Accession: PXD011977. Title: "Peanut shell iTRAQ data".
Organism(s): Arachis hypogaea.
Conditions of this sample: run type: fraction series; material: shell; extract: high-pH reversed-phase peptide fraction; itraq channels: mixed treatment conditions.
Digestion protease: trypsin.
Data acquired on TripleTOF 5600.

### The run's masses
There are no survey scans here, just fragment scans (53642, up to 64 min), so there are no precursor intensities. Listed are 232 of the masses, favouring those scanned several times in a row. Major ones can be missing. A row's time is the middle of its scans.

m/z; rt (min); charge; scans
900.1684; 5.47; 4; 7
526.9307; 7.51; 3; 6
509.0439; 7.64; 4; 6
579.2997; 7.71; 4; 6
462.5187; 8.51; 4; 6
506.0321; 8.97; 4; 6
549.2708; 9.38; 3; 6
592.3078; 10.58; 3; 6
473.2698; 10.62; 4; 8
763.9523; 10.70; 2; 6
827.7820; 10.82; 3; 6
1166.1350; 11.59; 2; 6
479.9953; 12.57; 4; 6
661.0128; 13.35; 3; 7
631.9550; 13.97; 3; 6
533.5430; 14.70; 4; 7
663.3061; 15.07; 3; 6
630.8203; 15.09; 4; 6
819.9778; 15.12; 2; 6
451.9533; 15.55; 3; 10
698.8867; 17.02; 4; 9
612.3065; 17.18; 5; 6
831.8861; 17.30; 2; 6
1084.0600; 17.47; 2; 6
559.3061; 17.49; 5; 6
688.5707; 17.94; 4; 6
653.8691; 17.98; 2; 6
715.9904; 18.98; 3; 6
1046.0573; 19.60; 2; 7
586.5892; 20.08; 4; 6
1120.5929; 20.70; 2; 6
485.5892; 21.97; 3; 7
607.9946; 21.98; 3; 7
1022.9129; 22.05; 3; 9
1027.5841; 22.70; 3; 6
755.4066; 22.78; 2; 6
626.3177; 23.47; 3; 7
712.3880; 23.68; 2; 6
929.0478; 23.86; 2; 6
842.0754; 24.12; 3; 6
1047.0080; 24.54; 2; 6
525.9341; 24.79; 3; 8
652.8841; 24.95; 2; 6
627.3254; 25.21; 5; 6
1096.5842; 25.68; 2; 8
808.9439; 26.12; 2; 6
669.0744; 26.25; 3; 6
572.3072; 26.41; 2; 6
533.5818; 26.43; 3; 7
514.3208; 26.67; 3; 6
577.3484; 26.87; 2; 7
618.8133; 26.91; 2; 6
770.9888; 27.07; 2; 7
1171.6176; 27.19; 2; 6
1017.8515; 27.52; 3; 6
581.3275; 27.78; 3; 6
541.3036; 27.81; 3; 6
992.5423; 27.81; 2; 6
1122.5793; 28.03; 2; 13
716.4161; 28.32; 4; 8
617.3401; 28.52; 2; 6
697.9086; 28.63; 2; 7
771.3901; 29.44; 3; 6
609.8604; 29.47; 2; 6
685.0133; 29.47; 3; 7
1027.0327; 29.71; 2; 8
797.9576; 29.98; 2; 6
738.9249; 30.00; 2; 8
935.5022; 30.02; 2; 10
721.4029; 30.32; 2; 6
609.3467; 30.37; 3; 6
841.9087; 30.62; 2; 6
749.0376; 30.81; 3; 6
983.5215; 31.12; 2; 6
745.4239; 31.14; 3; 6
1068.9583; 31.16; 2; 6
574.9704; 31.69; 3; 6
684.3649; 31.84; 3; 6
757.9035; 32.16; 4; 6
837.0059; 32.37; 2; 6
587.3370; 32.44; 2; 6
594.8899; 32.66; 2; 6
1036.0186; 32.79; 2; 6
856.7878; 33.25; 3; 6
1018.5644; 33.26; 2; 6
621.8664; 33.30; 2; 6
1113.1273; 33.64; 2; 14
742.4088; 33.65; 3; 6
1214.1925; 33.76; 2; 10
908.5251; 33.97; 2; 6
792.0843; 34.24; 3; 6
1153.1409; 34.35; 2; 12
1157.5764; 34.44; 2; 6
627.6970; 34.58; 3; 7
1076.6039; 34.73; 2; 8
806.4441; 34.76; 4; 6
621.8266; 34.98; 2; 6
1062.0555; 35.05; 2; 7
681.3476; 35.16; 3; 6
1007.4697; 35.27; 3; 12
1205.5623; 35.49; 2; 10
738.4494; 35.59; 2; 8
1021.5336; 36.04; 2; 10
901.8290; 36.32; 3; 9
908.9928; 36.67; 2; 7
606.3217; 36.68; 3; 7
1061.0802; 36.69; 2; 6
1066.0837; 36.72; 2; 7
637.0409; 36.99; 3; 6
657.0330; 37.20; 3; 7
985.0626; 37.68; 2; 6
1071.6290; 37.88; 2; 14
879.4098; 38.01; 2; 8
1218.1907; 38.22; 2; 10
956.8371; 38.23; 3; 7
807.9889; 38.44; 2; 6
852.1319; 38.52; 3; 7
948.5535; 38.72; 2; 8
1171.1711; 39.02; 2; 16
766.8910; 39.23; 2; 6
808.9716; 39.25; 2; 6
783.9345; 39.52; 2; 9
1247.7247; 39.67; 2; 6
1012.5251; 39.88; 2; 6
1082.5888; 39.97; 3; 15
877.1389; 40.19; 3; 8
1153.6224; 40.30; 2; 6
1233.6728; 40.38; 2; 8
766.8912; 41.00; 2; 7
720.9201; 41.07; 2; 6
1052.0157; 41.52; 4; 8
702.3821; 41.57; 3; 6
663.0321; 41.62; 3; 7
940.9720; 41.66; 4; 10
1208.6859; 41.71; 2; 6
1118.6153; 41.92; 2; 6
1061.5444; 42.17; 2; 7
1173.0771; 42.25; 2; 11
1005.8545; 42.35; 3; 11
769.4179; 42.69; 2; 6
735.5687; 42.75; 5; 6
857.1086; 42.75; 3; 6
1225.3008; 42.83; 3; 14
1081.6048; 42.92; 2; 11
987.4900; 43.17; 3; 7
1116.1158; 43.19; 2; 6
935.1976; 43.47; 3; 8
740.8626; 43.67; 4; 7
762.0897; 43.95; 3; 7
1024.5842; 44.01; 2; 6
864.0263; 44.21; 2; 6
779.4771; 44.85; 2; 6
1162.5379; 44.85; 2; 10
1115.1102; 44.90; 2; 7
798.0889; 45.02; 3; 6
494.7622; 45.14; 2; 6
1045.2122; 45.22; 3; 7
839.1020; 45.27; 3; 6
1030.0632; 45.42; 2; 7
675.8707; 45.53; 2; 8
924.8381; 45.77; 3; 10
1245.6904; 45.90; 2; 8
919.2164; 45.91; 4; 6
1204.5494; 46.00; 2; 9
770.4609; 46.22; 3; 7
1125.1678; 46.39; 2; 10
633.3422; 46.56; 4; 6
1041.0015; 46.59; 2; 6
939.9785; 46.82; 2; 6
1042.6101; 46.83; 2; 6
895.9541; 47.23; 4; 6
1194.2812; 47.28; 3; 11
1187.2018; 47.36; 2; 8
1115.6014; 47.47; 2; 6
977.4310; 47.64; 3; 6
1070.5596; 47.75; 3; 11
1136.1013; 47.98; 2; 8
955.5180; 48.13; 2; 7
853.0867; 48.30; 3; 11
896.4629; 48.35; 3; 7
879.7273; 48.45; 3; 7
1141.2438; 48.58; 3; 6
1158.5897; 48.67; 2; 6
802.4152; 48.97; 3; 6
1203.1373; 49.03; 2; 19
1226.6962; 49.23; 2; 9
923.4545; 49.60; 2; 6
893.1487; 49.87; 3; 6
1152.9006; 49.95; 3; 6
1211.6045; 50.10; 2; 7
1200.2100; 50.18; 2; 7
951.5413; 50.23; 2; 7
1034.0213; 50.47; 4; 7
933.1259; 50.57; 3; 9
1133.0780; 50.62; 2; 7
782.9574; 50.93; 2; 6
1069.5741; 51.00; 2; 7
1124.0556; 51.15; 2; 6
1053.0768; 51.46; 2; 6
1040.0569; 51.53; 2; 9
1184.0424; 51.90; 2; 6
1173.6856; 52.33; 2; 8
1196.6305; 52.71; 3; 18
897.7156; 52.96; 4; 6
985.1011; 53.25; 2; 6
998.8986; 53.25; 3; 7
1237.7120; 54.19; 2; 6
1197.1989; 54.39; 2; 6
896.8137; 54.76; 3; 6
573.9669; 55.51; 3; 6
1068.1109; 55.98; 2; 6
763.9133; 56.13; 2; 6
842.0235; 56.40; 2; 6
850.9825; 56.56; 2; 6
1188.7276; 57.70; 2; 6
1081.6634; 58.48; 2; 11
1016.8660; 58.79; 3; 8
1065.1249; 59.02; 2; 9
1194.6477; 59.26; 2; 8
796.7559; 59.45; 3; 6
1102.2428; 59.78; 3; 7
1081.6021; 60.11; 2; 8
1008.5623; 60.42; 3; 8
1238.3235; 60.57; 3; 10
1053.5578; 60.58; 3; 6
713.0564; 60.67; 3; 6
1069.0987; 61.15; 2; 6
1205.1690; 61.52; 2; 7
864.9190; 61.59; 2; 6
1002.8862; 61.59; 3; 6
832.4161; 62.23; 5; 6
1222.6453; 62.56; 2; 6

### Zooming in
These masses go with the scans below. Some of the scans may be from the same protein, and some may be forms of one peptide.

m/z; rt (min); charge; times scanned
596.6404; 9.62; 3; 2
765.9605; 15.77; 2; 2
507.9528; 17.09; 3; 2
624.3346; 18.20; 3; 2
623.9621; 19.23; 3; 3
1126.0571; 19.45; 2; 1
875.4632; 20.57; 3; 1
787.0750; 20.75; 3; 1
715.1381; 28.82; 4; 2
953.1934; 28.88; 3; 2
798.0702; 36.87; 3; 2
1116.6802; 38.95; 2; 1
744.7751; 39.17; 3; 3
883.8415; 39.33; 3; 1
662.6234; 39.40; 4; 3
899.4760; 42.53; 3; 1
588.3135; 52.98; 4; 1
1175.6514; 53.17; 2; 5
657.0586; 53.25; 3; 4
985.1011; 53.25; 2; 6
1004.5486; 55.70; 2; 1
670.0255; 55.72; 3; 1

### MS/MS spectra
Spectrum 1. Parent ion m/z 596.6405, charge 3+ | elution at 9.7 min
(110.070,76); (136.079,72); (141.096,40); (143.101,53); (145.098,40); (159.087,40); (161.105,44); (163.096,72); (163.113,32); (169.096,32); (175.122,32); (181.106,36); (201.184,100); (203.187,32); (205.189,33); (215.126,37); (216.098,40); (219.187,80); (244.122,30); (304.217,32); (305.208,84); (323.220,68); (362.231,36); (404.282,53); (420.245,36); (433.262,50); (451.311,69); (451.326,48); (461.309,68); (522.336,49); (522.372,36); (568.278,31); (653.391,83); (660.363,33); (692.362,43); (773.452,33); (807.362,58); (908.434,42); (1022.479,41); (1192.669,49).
Best match: (itraq8)-GASGDDTNLMAK(itraq8), confident, 99%
From: Uncharacterized protein (Ahy_A01g004696, A0A445EWU9)
Annotated peaks:
- 362.23: b1
- 451.31: y1
- 653.39: y3
- 692.36: b5
- 908.43: b7
- 1022.48: b8

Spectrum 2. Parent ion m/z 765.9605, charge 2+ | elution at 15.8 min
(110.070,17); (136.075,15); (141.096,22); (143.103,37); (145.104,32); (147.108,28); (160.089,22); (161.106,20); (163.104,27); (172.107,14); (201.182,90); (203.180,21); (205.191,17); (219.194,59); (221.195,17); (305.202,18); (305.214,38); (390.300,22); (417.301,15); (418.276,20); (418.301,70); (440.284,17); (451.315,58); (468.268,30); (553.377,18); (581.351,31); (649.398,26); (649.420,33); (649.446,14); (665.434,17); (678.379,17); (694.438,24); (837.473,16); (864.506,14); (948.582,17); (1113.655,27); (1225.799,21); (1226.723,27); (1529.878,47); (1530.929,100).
Best match: (itraq8)-IYLSTPTK(itraq8), confident, 98%
From: glucose-6-phosphate 1-epimerase (Ahy_A04g020443, A0A445DHQ6)
Annotated peaks:
- 136.08: imm(Y)
- 305.21: tag ion
- 390.30: a1
- 418.30: b1
- 451.32: y1
- 581.35: b2
- 649.42: y3
- 694.44: b3
- 864.51: b5-H2O
- 1113.66: y7
- 1530.93: precursor

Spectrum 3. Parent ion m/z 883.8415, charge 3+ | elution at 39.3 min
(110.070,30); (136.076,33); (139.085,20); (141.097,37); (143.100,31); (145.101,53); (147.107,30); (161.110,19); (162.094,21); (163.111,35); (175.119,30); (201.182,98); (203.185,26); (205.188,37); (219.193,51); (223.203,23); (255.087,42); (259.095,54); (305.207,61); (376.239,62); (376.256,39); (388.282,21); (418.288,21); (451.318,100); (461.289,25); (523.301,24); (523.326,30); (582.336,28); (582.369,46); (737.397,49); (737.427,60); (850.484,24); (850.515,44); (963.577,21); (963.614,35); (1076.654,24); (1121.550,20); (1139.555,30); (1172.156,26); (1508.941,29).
Best match: (itraq8)-AFVDLILK(itraq8)PSEEDMK(itraq8) with an M+2 precursor, confident, 99%
From: glucose-6-phosphate 1-epimerase (Ahy_A04g020443, A0A445DHQ6)
Annotated peaks:
- 376.26: b1
- 451.32: y1
- 523.33: b2
- 582.37: y2
- 737.43: b4
- 850.48: b5
- 963.58: b6
- 1076.65: b7
- 1121.55: y7-H2O
- 1139.56: y7
- 1508.94: b8

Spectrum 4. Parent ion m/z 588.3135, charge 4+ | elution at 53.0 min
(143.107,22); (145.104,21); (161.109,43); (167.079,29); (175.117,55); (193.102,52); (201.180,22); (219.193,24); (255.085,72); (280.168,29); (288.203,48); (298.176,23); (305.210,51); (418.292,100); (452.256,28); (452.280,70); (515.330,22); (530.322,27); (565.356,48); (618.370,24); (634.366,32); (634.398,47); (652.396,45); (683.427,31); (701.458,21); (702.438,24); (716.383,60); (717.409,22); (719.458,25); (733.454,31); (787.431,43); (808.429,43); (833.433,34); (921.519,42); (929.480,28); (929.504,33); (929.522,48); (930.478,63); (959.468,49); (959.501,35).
Best match: (itraq8)-FLSVTEPSLLGDAGELEIR, confident, 99%
From: Histidine kinase/HSP90-like ATPase domain-containing protein (Ahy_B05g076766, A0A444Z3X1)
Annotated peaks:
- 175.12: y1
- 288.20: y2
- 305.21: tag ion
- 452.28: b1
- 530.32: y4
- 565.36: b2
- 634.40: b3-H2O
- 652.40: b3
- 716.38: y6
- 733.45: b4-H2O
- 787.43: y7
- 959.47: y9

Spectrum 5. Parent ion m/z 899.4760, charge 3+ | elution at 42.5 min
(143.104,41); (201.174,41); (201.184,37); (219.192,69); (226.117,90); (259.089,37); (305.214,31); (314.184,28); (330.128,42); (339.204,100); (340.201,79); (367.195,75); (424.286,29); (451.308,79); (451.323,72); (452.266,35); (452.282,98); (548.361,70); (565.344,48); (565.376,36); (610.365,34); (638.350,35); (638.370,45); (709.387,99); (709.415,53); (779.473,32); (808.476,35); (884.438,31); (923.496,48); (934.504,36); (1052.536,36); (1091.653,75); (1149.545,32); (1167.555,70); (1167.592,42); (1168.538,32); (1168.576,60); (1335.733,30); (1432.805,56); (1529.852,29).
Best match: (itraq8)-FWAVDEDPPPFPTNTLNK(itraq8), confident, 99%
From: glucose-6-phosphate 1-epimerase (Ahy_A04g020443, A0A445DHQ6)
Annotated peaks:
- 305.21: tag ion
- 424.29: a1
- 451.32: y1
- 452.28: b1
- 610.37: a2
- 638.37: b2
- 709.39: b3
- 808.48: b4
- 923.50: b5
- 1052.54: b6
- 1091.65: y7
- 1149.55: b7-H2O
- 1167.56: b7
- 1335.73: y9
- 1432.81: y10
- 1529.85: y11

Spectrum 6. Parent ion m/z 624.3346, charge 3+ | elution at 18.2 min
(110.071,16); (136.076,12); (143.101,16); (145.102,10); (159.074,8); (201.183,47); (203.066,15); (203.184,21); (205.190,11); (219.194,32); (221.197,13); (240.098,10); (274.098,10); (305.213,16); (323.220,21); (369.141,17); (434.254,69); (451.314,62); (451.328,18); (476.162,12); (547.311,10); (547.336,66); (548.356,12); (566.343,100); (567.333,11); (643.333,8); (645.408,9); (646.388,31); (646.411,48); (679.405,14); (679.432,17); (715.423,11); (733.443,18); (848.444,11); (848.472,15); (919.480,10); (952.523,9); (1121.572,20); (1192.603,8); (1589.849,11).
Best match: (itraq8)-ELVSN(deam)ASDALDK(itraq8), confident, 99%
From: Histidine kinase/HSP90-like ATPase domain-containing protein (Ahy_B05g076766, A0A444Z3X1)
Annotated peaks:
- 203.07: internal-SN(deam)
- 305.21: tag ion
- 434.25: b1
- 451.31: y1
- 547.34: b2
- 566.34: y2
- 646.41: b3
- 679.43: y3
- 715.42: b4-H2O
- 733.44: b4
- 848.47: b5
- 952.52: y6
- 1121.57: b8
- 1192.60: b9

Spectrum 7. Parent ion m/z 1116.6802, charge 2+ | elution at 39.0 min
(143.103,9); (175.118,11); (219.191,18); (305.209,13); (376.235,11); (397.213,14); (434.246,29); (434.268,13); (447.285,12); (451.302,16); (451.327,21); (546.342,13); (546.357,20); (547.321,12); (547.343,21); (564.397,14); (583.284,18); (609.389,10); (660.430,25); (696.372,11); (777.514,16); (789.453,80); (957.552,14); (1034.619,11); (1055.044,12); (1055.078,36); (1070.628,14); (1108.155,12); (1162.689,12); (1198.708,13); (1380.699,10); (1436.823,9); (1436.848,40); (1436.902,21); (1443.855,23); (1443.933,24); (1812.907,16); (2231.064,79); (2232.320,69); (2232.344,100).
Best match: (itraq8)-EILEPAIQGTVNVLK(itraq8), confident, 99%
From: NAD-dependent epimerase/dehydratase domain-containing protein (Ahy_A01g004331, A0A445EVS5)
Annotated peaks:
- 305.21: tag ion
- 451.33: y1
- 547.34: b2
- 564.40: y2
- 660.43: b3
- 777.51: y4
- 789.45: b4
- 957.55: b6
- 1070.63: b7
- 1108.16: precursor-NH3^2+
- 1162.69: y8
- 1198.71: b8
- 1443.86: y11
- 2232.34: precursor

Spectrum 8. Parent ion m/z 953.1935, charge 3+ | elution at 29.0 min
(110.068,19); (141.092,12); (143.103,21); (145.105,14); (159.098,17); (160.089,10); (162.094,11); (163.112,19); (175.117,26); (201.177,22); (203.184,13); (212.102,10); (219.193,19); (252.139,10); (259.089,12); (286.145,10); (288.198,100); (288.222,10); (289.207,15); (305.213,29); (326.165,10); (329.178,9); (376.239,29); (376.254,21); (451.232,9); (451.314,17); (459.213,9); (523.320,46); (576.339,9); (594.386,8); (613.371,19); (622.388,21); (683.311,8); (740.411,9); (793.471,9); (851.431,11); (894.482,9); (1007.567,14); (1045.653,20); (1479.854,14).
Best match: (itraq8)-AFVGNTIGQAN(deam)GVYDK(itraq8)PLDLR, likely, 70%; (itraq8)-AFVGNTIGQANGVYDK(itraq8)PLDLR with an M+1 precursor, unlikely, 20%
Either deamidation, or the instrument picked a heavier isotope.
From: Thylakoid lumenal 17.4 kDa protein (Ahy_A08g037986, A0A445BSA5)
Annotated peaks, taking the likeliest candidate:
- 175.12: y1
- 288.20: y2
- 305.21: tag ion
- 329.18: internal-NTI
- 376.25: b1
- 523.32: b2
- 594.39: a3
- 613.37: y5
- 622.39: b3
- 740.41: y10^2+
- 894.48: b6
- 1007.57: b7
- 1045.65: y6
- 1479.85: y10

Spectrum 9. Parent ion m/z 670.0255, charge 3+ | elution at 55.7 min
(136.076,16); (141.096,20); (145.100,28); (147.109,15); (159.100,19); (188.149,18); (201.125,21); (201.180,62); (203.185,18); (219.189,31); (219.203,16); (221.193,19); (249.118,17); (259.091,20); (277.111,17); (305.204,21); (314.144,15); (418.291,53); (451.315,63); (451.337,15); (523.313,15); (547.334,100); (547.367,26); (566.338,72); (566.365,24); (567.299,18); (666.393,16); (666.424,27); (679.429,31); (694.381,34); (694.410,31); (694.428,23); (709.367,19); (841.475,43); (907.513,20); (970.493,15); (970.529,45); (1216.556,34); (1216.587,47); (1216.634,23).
Best match: (itraq8)-LEFFEMDLLDK(itraq8), confident, 99%
From: NAD-dependent epimerase/dehydratase domain-containing protein (Ahy_A01g004331, A0A445EVS5)
Annotated peaks:
- 418.29: b1
- 451.32: y1
- 547.33: b2
- 566.34: y2
- 666.42: a3
- 679.43: y3
- 694.41: b3
- 841.48: b4
- 970.53: b5
- 1216.59: b7

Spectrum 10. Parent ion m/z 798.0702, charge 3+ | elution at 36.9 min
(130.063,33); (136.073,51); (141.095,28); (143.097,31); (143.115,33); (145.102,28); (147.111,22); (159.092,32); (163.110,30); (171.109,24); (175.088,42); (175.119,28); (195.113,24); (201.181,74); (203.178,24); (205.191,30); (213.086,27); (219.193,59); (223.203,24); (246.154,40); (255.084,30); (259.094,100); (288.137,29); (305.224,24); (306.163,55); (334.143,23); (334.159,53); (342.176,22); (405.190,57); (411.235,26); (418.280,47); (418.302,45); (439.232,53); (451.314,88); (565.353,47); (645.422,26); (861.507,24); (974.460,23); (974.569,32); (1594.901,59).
Best match: FWAVDEDPPPFPTNTLNK(itraq8), possible, 60%
From: glucose-6-phosphate 1-epimerase (Ahy_A04g020443, A0A445DHQ6), if the peptide is right
Annotated peaks:
- 159.09: imm(W)
- 306.16: a2
- 334.16: b2
- 405.19: b3
- 439.23: internal-PPPF
- 451.31: y1
- 565.35: y2

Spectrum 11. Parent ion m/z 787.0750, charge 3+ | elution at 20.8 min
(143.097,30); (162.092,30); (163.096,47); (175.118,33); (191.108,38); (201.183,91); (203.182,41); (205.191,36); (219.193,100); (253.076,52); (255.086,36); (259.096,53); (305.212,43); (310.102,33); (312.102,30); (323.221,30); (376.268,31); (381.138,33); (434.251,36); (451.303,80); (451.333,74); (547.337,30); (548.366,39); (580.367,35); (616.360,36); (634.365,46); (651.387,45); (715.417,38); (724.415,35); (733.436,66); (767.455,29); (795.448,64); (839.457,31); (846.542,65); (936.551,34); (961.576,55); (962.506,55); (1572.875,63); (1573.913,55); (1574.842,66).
Best match: (itraq8)-ELSVIDSNSSDISQEK(itraq8), probable, 90%
From: AMP-dependent synthetase/ligase domain-containing protein (Ahy_A04g021492, A0A445DKH9)
Annotated peaks:
- 305.21: tag ion
- 434.25: b1
- 547.34: b2
- 580.37: y2
- 616.36: b3-H2O
- 634.37: b3
- 715.42: b4-H2O
- 733.44: b4
- 795.45: y4

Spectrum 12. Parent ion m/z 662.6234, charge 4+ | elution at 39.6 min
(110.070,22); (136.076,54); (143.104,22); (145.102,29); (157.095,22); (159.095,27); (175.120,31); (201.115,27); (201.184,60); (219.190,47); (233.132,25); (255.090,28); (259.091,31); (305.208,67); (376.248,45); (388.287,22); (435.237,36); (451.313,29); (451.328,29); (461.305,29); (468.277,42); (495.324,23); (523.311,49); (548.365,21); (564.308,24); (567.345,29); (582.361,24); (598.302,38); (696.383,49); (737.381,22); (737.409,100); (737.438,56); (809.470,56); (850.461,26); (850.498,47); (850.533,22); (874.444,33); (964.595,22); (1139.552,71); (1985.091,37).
Best match: (itraq8)-AFVDLILK(itraq8)PSEEDMK(itraq8), confident, 99%
From: glucose-6-phosphate 1-epimerase (Ahy_A04g020443, A0A445DHQ6)
Annotated peaks:
- 376.25: b1
- 451.31: y1
- 495.32: a2
- 523.31: b2
- 582.36: y2
- 737.41: b4
- 850.50: b5
- 1139.55: y7

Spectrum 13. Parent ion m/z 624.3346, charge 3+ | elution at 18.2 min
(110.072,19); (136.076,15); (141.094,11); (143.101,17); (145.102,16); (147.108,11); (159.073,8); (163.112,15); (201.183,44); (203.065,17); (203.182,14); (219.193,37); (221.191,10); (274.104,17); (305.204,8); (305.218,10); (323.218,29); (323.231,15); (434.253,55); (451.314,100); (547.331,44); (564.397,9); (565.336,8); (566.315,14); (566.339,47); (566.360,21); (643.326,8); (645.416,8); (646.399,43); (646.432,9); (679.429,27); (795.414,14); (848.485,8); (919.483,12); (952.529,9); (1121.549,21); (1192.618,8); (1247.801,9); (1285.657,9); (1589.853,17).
Same precursor as scan 6 and at about the same time. The peaks in common include that scan's b2, b3, b8, b9, y1, y2, y3 and y6.
Best match: (itraq8)-ELVSN(deam)ASDALDK(itraq8), probable, 95%
From: Histidine kinase/HSP90-like ATPase domain-containing protein (Ahy_B05g076766, A0A444Z3X1)
Annotated peaks:
- 159.07: internal-AS
- 203.07: internal-SN(deam)
- 434.25: b1
- 451.31: y1
- 547.33: b2
- 566.34: y2
- 646.40: b3
- 679.43: y3
- 919.48: b6
- 952.53: y6
- 1121.55: b8
- 1192.62: b9

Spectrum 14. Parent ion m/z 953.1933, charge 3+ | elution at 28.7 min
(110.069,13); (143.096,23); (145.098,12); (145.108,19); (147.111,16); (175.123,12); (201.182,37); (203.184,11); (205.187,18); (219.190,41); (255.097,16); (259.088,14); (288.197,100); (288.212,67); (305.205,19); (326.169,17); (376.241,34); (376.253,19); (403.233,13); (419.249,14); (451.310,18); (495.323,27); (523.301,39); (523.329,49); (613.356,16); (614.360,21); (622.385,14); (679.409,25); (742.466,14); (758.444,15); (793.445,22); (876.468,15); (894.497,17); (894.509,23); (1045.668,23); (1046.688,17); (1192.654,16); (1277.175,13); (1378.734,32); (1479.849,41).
Best match: (itraq8)-AFVGNTIGQAN(deam)GVYDK(itraq8)PLDLR, probable, 90%; (itraq8)-AFVGNTIGQANGVYDK(itraq8)PLDLR with an M+1 precursor, unlikely, 10%
Either deamidation, or the instrument picked a heavier isotope.
From: Thylakoid lumenal 17.4 kDa protein (Ahy_A08g037986, A0A445BSA5)
Annotated peaks, taking the likeliest candidate:
- 288.20: y2
- 326.17: internal-PLD
- 376.25: b1
- 403.23: y3
- 495.32: a2
- 523.33: y6^2+
- 613.36: y5
- 622.39: b3
- 679.41: b4
- 793.45: b5
- 894.50: b6
- 1045.67: y6
- 1192.65: b9
- 1277.18: b19-NH3^2+
- 1378.73: b11
- 1479.85: y10

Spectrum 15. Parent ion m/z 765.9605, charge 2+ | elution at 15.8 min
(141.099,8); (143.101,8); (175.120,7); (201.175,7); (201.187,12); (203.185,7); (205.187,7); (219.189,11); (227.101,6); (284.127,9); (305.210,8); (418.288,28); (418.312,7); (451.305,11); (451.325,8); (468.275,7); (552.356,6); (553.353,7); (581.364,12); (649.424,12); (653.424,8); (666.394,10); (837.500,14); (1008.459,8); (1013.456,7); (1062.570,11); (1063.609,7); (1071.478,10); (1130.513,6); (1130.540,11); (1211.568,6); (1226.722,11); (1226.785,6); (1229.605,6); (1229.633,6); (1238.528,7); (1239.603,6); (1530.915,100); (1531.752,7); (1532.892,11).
The same precursor as scan 2 and at about the same time. Recurring here: that scan's b2, y1 and y3.
Best match: (itraq8)-IYLSTPTK(itraq8), confident, 99%
From: glucose-6-phosphate 1-epimerase (Ahy_A04g020443, A0A445DHQ6)
Annotated peaks:
- 418.29: b1
- 451.33: y1
- 552.36: y2
- 581.36: b2
- 649.42: y3
- 837.50: y5

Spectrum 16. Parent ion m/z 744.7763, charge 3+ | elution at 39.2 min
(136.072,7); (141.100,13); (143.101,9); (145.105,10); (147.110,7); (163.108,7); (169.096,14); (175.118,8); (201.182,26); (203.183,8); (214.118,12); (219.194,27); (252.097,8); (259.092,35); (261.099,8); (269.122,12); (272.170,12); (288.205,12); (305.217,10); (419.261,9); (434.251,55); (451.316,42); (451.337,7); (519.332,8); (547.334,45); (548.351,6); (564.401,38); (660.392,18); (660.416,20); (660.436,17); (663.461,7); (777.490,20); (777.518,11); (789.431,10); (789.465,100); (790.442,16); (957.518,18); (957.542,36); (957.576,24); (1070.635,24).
Same neutral mass as scan 7, in a different charge state and at about the same time. Recurring here: that scan's b2, b3, b4, b6, b7, y1, y2 and y4.
Best match: (itraq8)-EILEPAIQGTVNVLK(itraq8), confident, 99%
From: NAD-dependent epimerase/dehydratase domain-containing protein (Ahy_A01g004331, A0A445EVS5)
Annotated peaks:
- 141.10: internal-PA-CO
- 169.10: internal-PA
- 214.12: internal-VN
- 434.25: b1
- 451.32: y1
- 519.33: a2
- 547.33: b2
- 564.40: y2
- 660.42: b3
- 663.46: y3
- 777.52: y4
- 789.47: b4
- 957.54: b6
- 1070.64: b7

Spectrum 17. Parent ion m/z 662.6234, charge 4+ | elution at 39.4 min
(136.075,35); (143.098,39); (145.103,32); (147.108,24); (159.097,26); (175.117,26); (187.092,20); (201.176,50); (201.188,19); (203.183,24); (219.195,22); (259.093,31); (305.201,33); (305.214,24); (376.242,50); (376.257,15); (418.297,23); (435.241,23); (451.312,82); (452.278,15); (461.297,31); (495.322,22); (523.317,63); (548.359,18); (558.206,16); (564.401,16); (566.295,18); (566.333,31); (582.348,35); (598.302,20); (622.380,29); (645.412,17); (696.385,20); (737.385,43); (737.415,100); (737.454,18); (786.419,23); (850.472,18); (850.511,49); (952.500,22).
The same precursor as scan 12 and at about the same time. Recurring here: that scan's b1, b2, b4, b5, y1 and y2.
Best match: (itraq8)-AFVDLILK(itraq8)PSEEDMK(itraq8), confident, 99%
From: glucose-6-phosphate 1-epimerase (Ahy_A04g020443, A0A445DHQ6)
Annotated peaks:
- 376.26: b1
- 451.31: y1
- 495.32: a2
- 523.32: b2
- 582.35: y2
- 622.38: b3
- 737.42: b4
- 786.42: y8^2+
- 850.51: b5

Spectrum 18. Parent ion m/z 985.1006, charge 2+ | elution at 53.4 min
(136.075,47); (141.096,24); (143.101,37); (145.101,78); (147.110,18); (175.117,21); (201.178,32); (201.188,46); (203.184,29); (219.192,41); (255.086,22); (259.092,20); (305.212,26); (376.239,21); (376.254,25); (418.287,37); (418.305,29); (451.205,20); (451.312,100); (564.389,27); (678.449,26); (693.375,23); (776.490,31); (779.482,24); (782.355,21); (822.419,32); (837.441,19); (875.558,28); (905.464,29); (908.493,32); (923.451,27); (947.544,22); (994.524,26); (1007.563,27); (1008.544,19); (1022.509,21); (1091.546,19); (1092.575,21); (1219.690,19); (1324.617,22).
Best match: (itraq8)-INSSMAVLVSVLK(itraq8), probable, 90%
From: NAD-dependent epimerase/dehydratase domain-containing protein (Ahy_A01g004331, A0A445EVS5)
Annotated peaks:
- 305.21: tag ion
- 451.31: y1
- 837.44: b5
- 908.49: b6
- 1007.56: b7
- 1219.69: b9

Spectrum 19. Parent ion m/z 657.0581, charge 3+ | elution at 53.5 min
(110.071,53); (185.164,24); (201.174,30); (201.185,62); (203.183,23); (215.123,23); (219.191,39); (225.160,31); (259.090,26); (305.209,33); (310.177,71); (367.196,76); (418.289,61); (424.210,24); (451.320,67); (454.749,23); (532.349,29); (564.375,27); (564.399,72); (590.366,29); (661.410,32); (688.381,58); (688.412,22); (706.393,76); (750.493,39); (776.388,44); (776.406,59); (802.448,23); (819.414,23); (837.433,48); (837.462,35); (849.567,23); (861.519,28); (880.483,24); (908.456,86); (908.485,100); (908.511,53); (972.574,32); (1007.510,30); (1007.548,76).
Same neutral mass as scan 18, in a different charge state and at about the same time. Recurring here: that scan's b5, b6, b7 and y1.
Best match: (itraq8)-INSSMAVLVSVLK(itraq8), confident, 99%
From: NAD-dependent epimerase/dehydratase domain-containing protein (Ahy_A01g004331, A0A445EVS5)
Annotated peaks:
- 305.21: tag ion
- 418.29: b1
- 451.32: y1
- 532.35: b2
- 564.40: y2
- 688.38: b4-H2O
- 706.39: b4
- 750.49: y4
- 819.41: b5-H2O
- 837.43: b5
- 849.57: y5
- 880.48: a6
- 908.49: b6
- 1007.55: b7

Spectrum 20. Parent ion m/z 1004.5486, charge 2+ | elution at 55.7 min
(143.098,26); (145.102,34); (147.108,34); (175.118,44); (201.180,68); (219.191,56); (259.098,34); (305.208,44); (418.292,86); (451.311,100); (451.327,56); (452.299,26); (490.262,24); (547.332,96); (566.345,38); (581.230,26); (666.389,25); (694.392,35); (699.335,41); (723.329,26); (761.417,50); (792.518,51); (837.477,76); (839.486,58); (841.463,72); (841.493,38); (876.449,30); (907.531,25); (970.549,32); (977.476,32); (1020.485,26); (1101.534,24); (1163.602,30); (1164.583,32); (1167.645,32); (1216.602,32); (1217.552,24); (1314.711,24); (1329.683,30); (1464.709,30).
Same neutral mass as scan 9, at another charge and at about the same time. Shared peaks include that scan's b1, b2, b4, b7, y1 and y2.
Best match: (itraq8)-LEFFEMDLLDK(itraq8), confident, 99%
From: NAD-dependent epimerase/dehydratase domain-containing protein (Ahy_A01g004331, A0A445EVS5)
Annotated peaks:
- 418.29: b1
- 451.31: y1
- 547.33: b2
- 566.35: y2
- 792.52: y4
- 841.46: b4
- 907.53: y5
- 1167.65: y7
- 1216.60: b7
- 1314.71: y8
- 1329.68: b8

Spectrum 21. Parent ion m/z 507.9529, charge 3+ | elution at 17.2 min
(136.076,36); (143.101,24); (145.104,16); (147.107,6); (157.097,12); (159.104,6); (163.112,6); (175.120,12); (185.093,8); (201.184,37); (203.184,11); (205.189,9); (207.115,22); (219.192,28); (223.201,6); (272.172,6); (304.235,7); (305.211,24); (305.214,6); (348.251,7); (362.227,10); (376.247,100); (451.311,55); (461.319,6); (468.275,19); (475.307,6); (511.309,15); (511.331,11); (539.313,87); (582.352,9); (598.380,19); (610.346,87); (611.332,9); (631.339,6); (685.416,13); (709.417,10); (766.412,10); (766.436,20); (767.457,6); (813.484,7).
Best match: (itraq8)-AYAVGASFK(itraq8), confident, 99%
From: Thylakoid lumenal 17.4 kDa protein (Ahy_A08g037986, A0A445BSA5)
Annotated peaks:
- 136.08: imm(Y)
- 157.10: internal-VG
- 305.21: tag ion
- 348.25: a1
- 376.25: b1
- 451.31: y1
- 511.31: a2
- 539.31: b2
- 582.35: a3
- 598.38: y2
- 610.35: b3
- 685.42: y3
- 709.42: b4
- 766.44: b5
- 813.48: y5

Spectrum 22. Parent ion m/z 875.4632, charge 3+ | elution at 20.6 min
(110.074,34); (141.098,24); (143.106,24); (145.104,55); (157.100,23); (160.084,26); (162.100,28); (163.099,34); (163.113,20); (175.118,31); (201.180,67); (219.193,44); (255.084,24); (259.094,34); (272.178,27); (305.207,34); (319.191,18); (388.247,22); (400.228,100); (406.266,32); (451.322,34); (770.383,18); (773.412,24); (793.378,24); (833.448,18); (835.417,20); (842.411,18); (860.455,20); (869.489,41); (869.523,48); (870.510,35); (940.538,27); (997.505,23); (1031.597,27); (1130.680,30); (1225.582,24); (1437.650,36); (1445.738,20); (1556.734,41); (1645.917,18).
Best match: (itraq8)-GRLELSAVPSSYC(cam)SGQLDPQR, unlikely, 30%
From: glucose-6-phosphate 1-epimerase (Ahy_A04g020443, A0A445DHQ6), if the peptide is right
Annotated peaks:
- 175.12: y1
- 400.23: y3
- 1031.60: b7
- 1130.68: b8

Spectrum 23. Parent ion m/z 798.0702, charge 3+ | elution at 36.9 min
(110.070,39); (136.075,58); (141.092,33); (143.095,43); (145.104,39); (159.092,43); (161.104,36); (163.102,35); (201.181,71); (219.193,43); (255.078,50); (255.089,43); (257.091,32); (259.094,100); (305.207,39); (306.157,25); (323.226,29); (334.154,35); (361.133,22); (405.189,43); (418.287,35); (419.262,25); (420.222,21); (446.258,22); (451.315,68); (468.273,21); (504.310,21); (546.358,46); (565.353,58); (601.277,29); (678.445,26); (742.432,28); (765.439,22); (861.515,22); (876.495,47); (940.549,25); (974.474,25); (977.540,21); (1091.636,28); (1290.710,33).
Relative to scan 5, this peptide measures about 304.22 Da lighter. The peaks in common include that scan's y1 and y7. Moved by the same mass: that scan's b2 to 334.15.
Best match: FWAVDEDPPPFPTNTLNK(itraq8), probable, 90%
From: glucose-6-phosphate 1-epimerase (Ahy_A04g020443, A0A445DHQ6)
Annotated peaks:
- 159.09: imm(W)
- 306.16: a2
- 334.15: b2
- 405.19: b3
- 451.32: y1
- 565.35: y2
- 601.28: b5-H2O
- 678.45: y3
- 765.44: y11^2+
- 876.50: y5-NH3
- 977.54: y6-NH3
- 1091.64: y7

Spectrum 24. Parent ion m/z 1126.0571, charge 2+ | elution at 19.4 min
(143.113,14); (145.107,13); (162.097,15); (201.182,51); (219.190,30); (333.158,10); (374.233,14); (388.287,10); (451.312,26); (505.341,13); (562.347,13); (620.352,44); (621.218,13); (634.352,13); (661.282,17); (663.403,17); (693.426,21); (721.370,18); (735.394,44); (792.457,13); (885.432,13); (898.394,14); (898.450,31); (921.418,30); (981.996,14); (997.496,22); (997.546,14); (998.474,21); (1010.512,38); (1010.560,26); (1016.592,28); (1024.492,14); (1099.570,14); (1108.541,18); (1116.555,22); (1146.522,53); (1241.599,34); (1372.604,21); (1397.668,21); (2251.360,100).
Best match: (itraq8)-SLDDYVENMGENQK(itraq8) with an M+1 precursor, possible, 50%; (itraq8)-SLDDYVEN(deam)MGENQK(itraq8), possible, 50%
Either deamidation, or the instrument picked a heavier isotope.
From: Histidine kinase/HSP90-like ATPase domain-containing protein (Ahy_B05g076766, A0A444Z3X1)
Annotated peaks, taking the likeliest candidate:
- 451.31: y1
- 562.35: y2-NH3
- 620.35: b3
- 693.43: y3
- 735.39: b4
- 898.45: b5
- 921.42: y13-NH3^2+
- 997.50: b6
- 1010.51: y6
- 1108.54: b7-H2O
- 1116.56: precursor-H2O^2+

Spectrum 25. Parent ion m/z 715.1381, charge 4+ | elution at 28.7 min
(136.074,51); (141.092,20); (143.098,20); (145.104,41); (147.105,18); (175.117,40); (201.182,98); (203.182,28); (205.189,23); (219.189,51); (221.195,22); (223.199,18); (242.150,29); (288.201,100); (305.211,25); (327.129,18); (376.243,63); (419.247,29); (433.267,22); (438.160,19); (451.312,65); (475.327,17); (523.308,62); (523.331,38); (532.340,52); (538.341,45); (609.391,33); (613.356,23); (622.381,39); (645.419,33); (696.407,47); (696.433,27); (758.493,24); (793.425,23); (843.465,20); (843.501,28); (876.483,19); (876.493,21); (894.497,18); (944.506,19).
Same neutral mass as scan 14, in a different charge state and at about the same time. Shared peaks include scan 14's b1, b3, b6, y2, y5 and y6^2+.
Best match: (itraq8)-AFVGNTIGQAN(deam)GVYDK(itraq8)PLDLR, possible, 60%; (itraq8)-AFVGNTIGQANGVYDK(itraq8)PLDLR with an M+1 precursor, unlikely, 15%
Either deamidation, or the instrument picked a heavier isotope.
From: Thylakoid lumenal 17.4 kDa protein (Ahy_A08g037986, A0A445BSA5), if the peptide is right
Annotated peaks, taking the likeliest candidate:
- 136.07: imm(Y)
- 175.12: y1
- 288.20: y2
- 305.21: tag ion
- 376.24: b1
- 523.31: b2
- 523.33: y6^2+
- 613.36: y5
- 622.38: b3
- 876.49: b6-H2O
- 894.50: b6

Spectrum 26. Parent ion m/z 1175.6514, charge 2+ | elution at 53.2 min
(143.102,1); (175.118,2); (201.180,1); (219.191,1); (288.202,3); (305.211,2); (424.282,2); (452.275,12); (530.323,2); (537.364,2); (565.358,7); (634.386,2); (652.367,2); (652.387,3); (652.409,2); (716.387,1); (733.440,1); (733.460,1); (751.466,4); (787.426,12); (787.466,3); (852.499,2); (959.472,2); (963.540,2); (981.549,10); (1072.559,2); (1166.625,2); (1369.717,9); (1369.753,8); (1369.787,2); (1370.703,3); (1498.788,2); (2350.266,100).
The same neutral mass as scan 4, in a different charge state and at about the same time. Recurring here: scan 4's b2, b3, y1, y2, y4, y6, y7 and y9.
Best match: (itraq8)-FLSVTEPSLLGDAGELEIR, confident, 99%
From: Histidine kinase/HSP90-like ATPase domain-containing protein (Ahy_B05g076766, A0A444Z3X1)
Annotated peaks:
- 175.12: y1
- 288.20: y2
- 305.21: tag ion
- 424.28: a1
- 452.28: b1
- 530.32: y4
- 537.36: a2
- 565.36: b2
- 634.39: b3-H2O
- 652.39: b3
- 716.39: y6
- 733.46: b4-H2O
- 751.47: b4
- 787.43: y7
- 852.50: b5
- 959.47: y9
- 963.54: b6-H2O
- 981.55: b6
- 1072.56: y10
- 1166.63: precursor-H2O^2+
- 1369.72: y13
- 1498.79: y14
- 2350.27: precursor

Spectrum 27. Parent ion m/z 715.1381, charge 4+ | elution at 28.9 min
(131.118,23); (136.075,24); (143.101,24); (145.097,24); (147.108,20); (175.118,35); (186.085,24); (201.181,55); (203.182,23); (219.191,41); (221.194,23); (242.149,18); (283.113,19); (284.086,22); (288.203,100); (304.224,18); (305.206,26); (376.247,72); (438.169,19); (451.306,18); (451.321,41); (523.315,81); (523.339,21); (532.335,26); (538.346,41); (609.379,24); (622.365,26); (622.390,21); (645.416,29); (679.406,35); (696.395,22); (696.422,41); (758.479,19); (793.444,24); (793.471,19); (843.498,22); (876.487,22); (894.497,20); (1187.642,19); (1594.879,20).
Same neutral mass as scan 14, at another charge and at about the same time. The peaks in common include that scan's b1, b3, b4, b5, b6, y2 and y6^2+.
Best match: (itraq8)-AFVGNTIGQAN(deam)GVYDK(itraq8)PLDLR, likely, 80%; (itraq8)-AFVGNTIGQANGVYDK(itraq8)PLDLR with an M+1 precursor, unlikely, 5%
Either deamidation, or the instrument picked a heavier isotope.
From: Thylakoid lumenal 17.4 kDa protein (Ahy_A08g037986, A0A445BSA5)
Annotated peaks, taking the likeliest candidate:
- 136.08: imm(Y)
- 175.12: y1
- 288.20: y2
- 376.25: b1
- 523.32: b2
- 523.34: y6^2+
- 622.39: b3
- 679.41: b4
- 793.44: b5
- 876.49: b6-H2O
- 894.50: b6
- 1594.88: y11

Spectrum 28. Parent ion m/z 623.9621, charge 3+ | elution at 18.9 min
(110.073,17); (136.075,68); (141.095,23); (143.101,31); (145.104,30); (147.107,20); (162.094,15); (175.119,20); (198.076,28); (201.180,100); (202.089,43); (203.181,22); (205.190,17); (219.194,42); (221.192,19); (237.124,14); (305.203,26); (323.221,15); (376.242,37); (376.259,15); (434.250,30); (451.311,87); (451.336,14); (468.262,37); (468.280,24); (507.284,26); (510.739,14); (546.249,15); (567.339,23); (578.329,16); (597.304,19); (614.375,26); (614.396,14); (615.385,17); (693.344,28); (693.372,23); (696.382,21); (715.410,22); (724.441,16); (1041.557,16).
Best match: (itraq8)-AMADFGDDEYK(itraq8), confident, 99%
From: glucose-6-phosphate 1-epimerase (Ahy_A04g020443, A0A445DHQ6)
Annotated peaks:
- 136.08: imm(Y)
- 376.24: b1
- 451.31: y1
- 507.28: b2
- 614.38: y2
- 693.34: b4

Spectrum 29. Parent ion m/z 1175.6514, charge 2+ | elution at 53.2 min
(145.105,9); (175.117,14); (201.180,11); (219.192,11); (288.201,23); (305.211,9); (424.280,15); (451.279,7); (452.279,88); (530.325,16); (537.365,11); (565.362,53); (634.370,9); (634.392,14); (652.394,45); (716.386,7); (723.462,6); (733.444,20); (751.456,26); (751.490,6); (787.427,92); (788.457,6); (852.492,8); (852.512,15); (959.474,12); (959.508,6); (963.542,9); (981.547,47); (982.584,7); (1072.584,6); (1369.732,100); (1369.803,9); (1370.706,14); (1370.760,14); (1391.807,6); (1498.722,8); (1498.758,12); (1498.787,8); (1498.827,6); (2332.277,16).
Same precursor as scan 26 and at about the same time. The peaks in common include scan 26's y1, y2, y4, y6, y7, y9, y13 and y14.
Best match: (itraq8)-FLSVTEPSLLGDAGELEIR, confident, 99%
From: Histidine kinase/HSP90-like ATPase domain-containing protein (Ahy_B05g076766, A0A444Z3X1)
Annotated peaks:
- 175.12: y1
- 288.20: y2
- 305.21: tag ion
- 424.28: a1
- 452.28: b1
- 530.33: y4
- 537.37: a2
- 565.36: b2
- 634.39: b3-H2O
- 652.39: b3
- 716.39: y6
- 723.46: a4
- 733.44: b4-H2O
- 751.46: b4
- 787.43: y7
- 852.51: b5
- 959.47: y9
- 963.54: b6-H2O
- 981.55: b6
- 1369.73: y13
- 1391.81: b10
- 1498.79: y14

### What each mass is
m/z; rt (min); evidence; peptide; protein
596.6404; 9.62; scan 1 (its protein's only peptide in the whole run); (itraq8)-GASGDDTNLMAK(itraq8); Uncharacterized protein (A0A445EWU9) (rests on one peptide)
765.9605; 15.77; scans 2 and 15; (itraq8)-IYLSTPTK(itraq8); glucose-6-phosphate 1-epimerase (A0A445DHQ6)
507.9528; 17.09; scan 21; (itraq8)-AYAVGASFK(itraq8); Thylakoid lumenal 17.4 kDa protein (A0A445BSA5)
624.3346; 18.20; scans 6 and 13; (itraq8)-ELVSN(deam)ASDALDK(itraq8); Histidine kinase/HSP90-like ATPase domain-containing protein (A0A444Z3X1)
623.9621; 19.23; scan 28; (itraq8)-AMADFGDDEYK(itraq8); glucose-6-phosphate 1-epimerase (A0A445DHQ6)
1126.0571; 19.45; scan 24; (itraq8)-SLDDYVENMGENQK(itraq8) with an M+1 precursor (uncertain); Histidine kinase/HSP90-like ATPase domain-containing protein (A0A444Z3X1)
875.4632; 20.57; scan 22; (itraq8)-GRLELSAVPSSYC(cam)SGQLDPQR (only a guess); glucose-6-phosphate 1-epimerase (A0A445DHQ6), if the peptide is right
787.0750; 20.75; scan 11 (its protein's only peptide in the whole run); (itraq8)-ELSVIDSNSSDISQEK(itraq8); AMP-dependent synthetase/ligase domain-containing protein (A0A445DKH9) (rests on one peptide)
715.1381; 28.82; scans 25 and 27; (itraq8)-AFVGNTIGQAN(deam)GVYDK(itraq8)PLDLR (uncertain); Thylakoid lumenal 17.4 kDa protein (A0A445BSA5)
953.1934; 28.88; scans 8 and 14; (itraq8)-AFVGNTIGQAN(deam)GVYDK(itraq8)PLDLR; Thylakoid lumenal 17.4 kDa protein (A0A445BSA5)
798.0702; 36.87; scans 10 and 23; FWAVDEDPPPFPTNTLNK(itraq8); glucose-6-phosphate 1-epimerase (A0A445DHQ6)
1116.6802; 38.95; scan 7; (itraq8)-EILEPAIQGTVNVLK(itraq8); NAD-dependent epimerase/dehydratase domain-containing protein (A0A445EVS5)
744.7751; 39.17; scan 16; (itraq8)-EILEPAIQGTVNVLK(itraq8); NAD-dependent epimerase/dehydratase domain-containing protein (A0A445EVS5)
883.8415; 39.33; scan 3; (itraq8)-AFVDLILK(itraq8)PSEEDMK(itraq8) with an M+2 precursor; glucose-6-phosphate 1-epimerase (A0A445DHQ6)
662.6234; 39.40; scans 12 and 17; (itraq8)-AFVDLILK(itraq8)PSEEDMK(itraq8); glucose-6-phosphate 1-epimerase (A0A445DHQ6)
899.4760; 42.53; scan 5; (itraq8)-FWAVDEDPPPFPTNTLNK(itraq8); glucose-6-phosphate 1-epimerase (A0A445DHQ6)
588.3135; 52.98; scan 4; (itraq8)-FLSVTEPSLLGDAGELEIR; Histidine kinase/HSP90-like ATPase domain-containing protein (A0A444Z3X1)
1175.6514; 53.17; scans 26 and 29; (itraq8)-FLSVTEPSLLGDAGELEIR; Histidine kinase/HSP90-like ATPase domain-containing protein (A0A444Z3X1)
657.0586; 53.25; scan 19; (itraq8)-INSSMAVLVSVLK(itraq8); NAD-dependent epimerase/dehydratase domain-containing protein (A0A445EVS5)
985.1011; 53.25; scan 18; (itraq8)-INSSMAVLVSVLK(itraq8); NAD-dependent epimerase/dehydratase domain-containing protein (A0A445EVS5)
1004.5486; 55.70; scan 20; (itraq8)-LEFFEMDLLDK(itraq8); NAD-dependent epimerase/dehydratase domain-containing protein (A0A445EVS5)
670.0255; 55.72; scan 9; (itraq8)-LEFFEMDLLDK(itraq8); NAD-dependent epimerase/dehydratase domain-containing protein (A0A445EVS5)

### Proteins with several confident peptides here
- Scans 2, 3, 5, 12, 15, 17, 23 and 28: 4 peptides of glucose-6-phosphate 1-epimerase (Ahy_A04g020443, A0A445DHQ6). These scans cover residues 110-142, 232-239 and 273-283 of its 345 residues. Scans 10 and 22 may belong here too.
- Scans 4, 6, 13, 24, 26 and 29: 3 peptides of Histidine kinase/HSP90-like ATPase domain-containing protein (Ahy_B05g076766, A0A444Z3X1). These scans cover residues 115-126, 129-147 and 532-545 of its 800 residues.
- Scans 7, 9, 16, 18, 19 and 20: 3 peptides of NAD-dependent epimerase/dehydratase domain-containing protein (Ahy_A01g004331, A0A445EVS5). These scans cover residues 55-65, 96-110 and 198-210 of its 319 residues.
- Scans 8, 14, 21 and 27: 2 peptides of Thylakoid lumenal 17.4 kDa protein (Ahy_A08g037986, A0A445BSA5). These scans cover residues 121-141 and 180-188 of its 263 residues. Scan 25 may belong here too.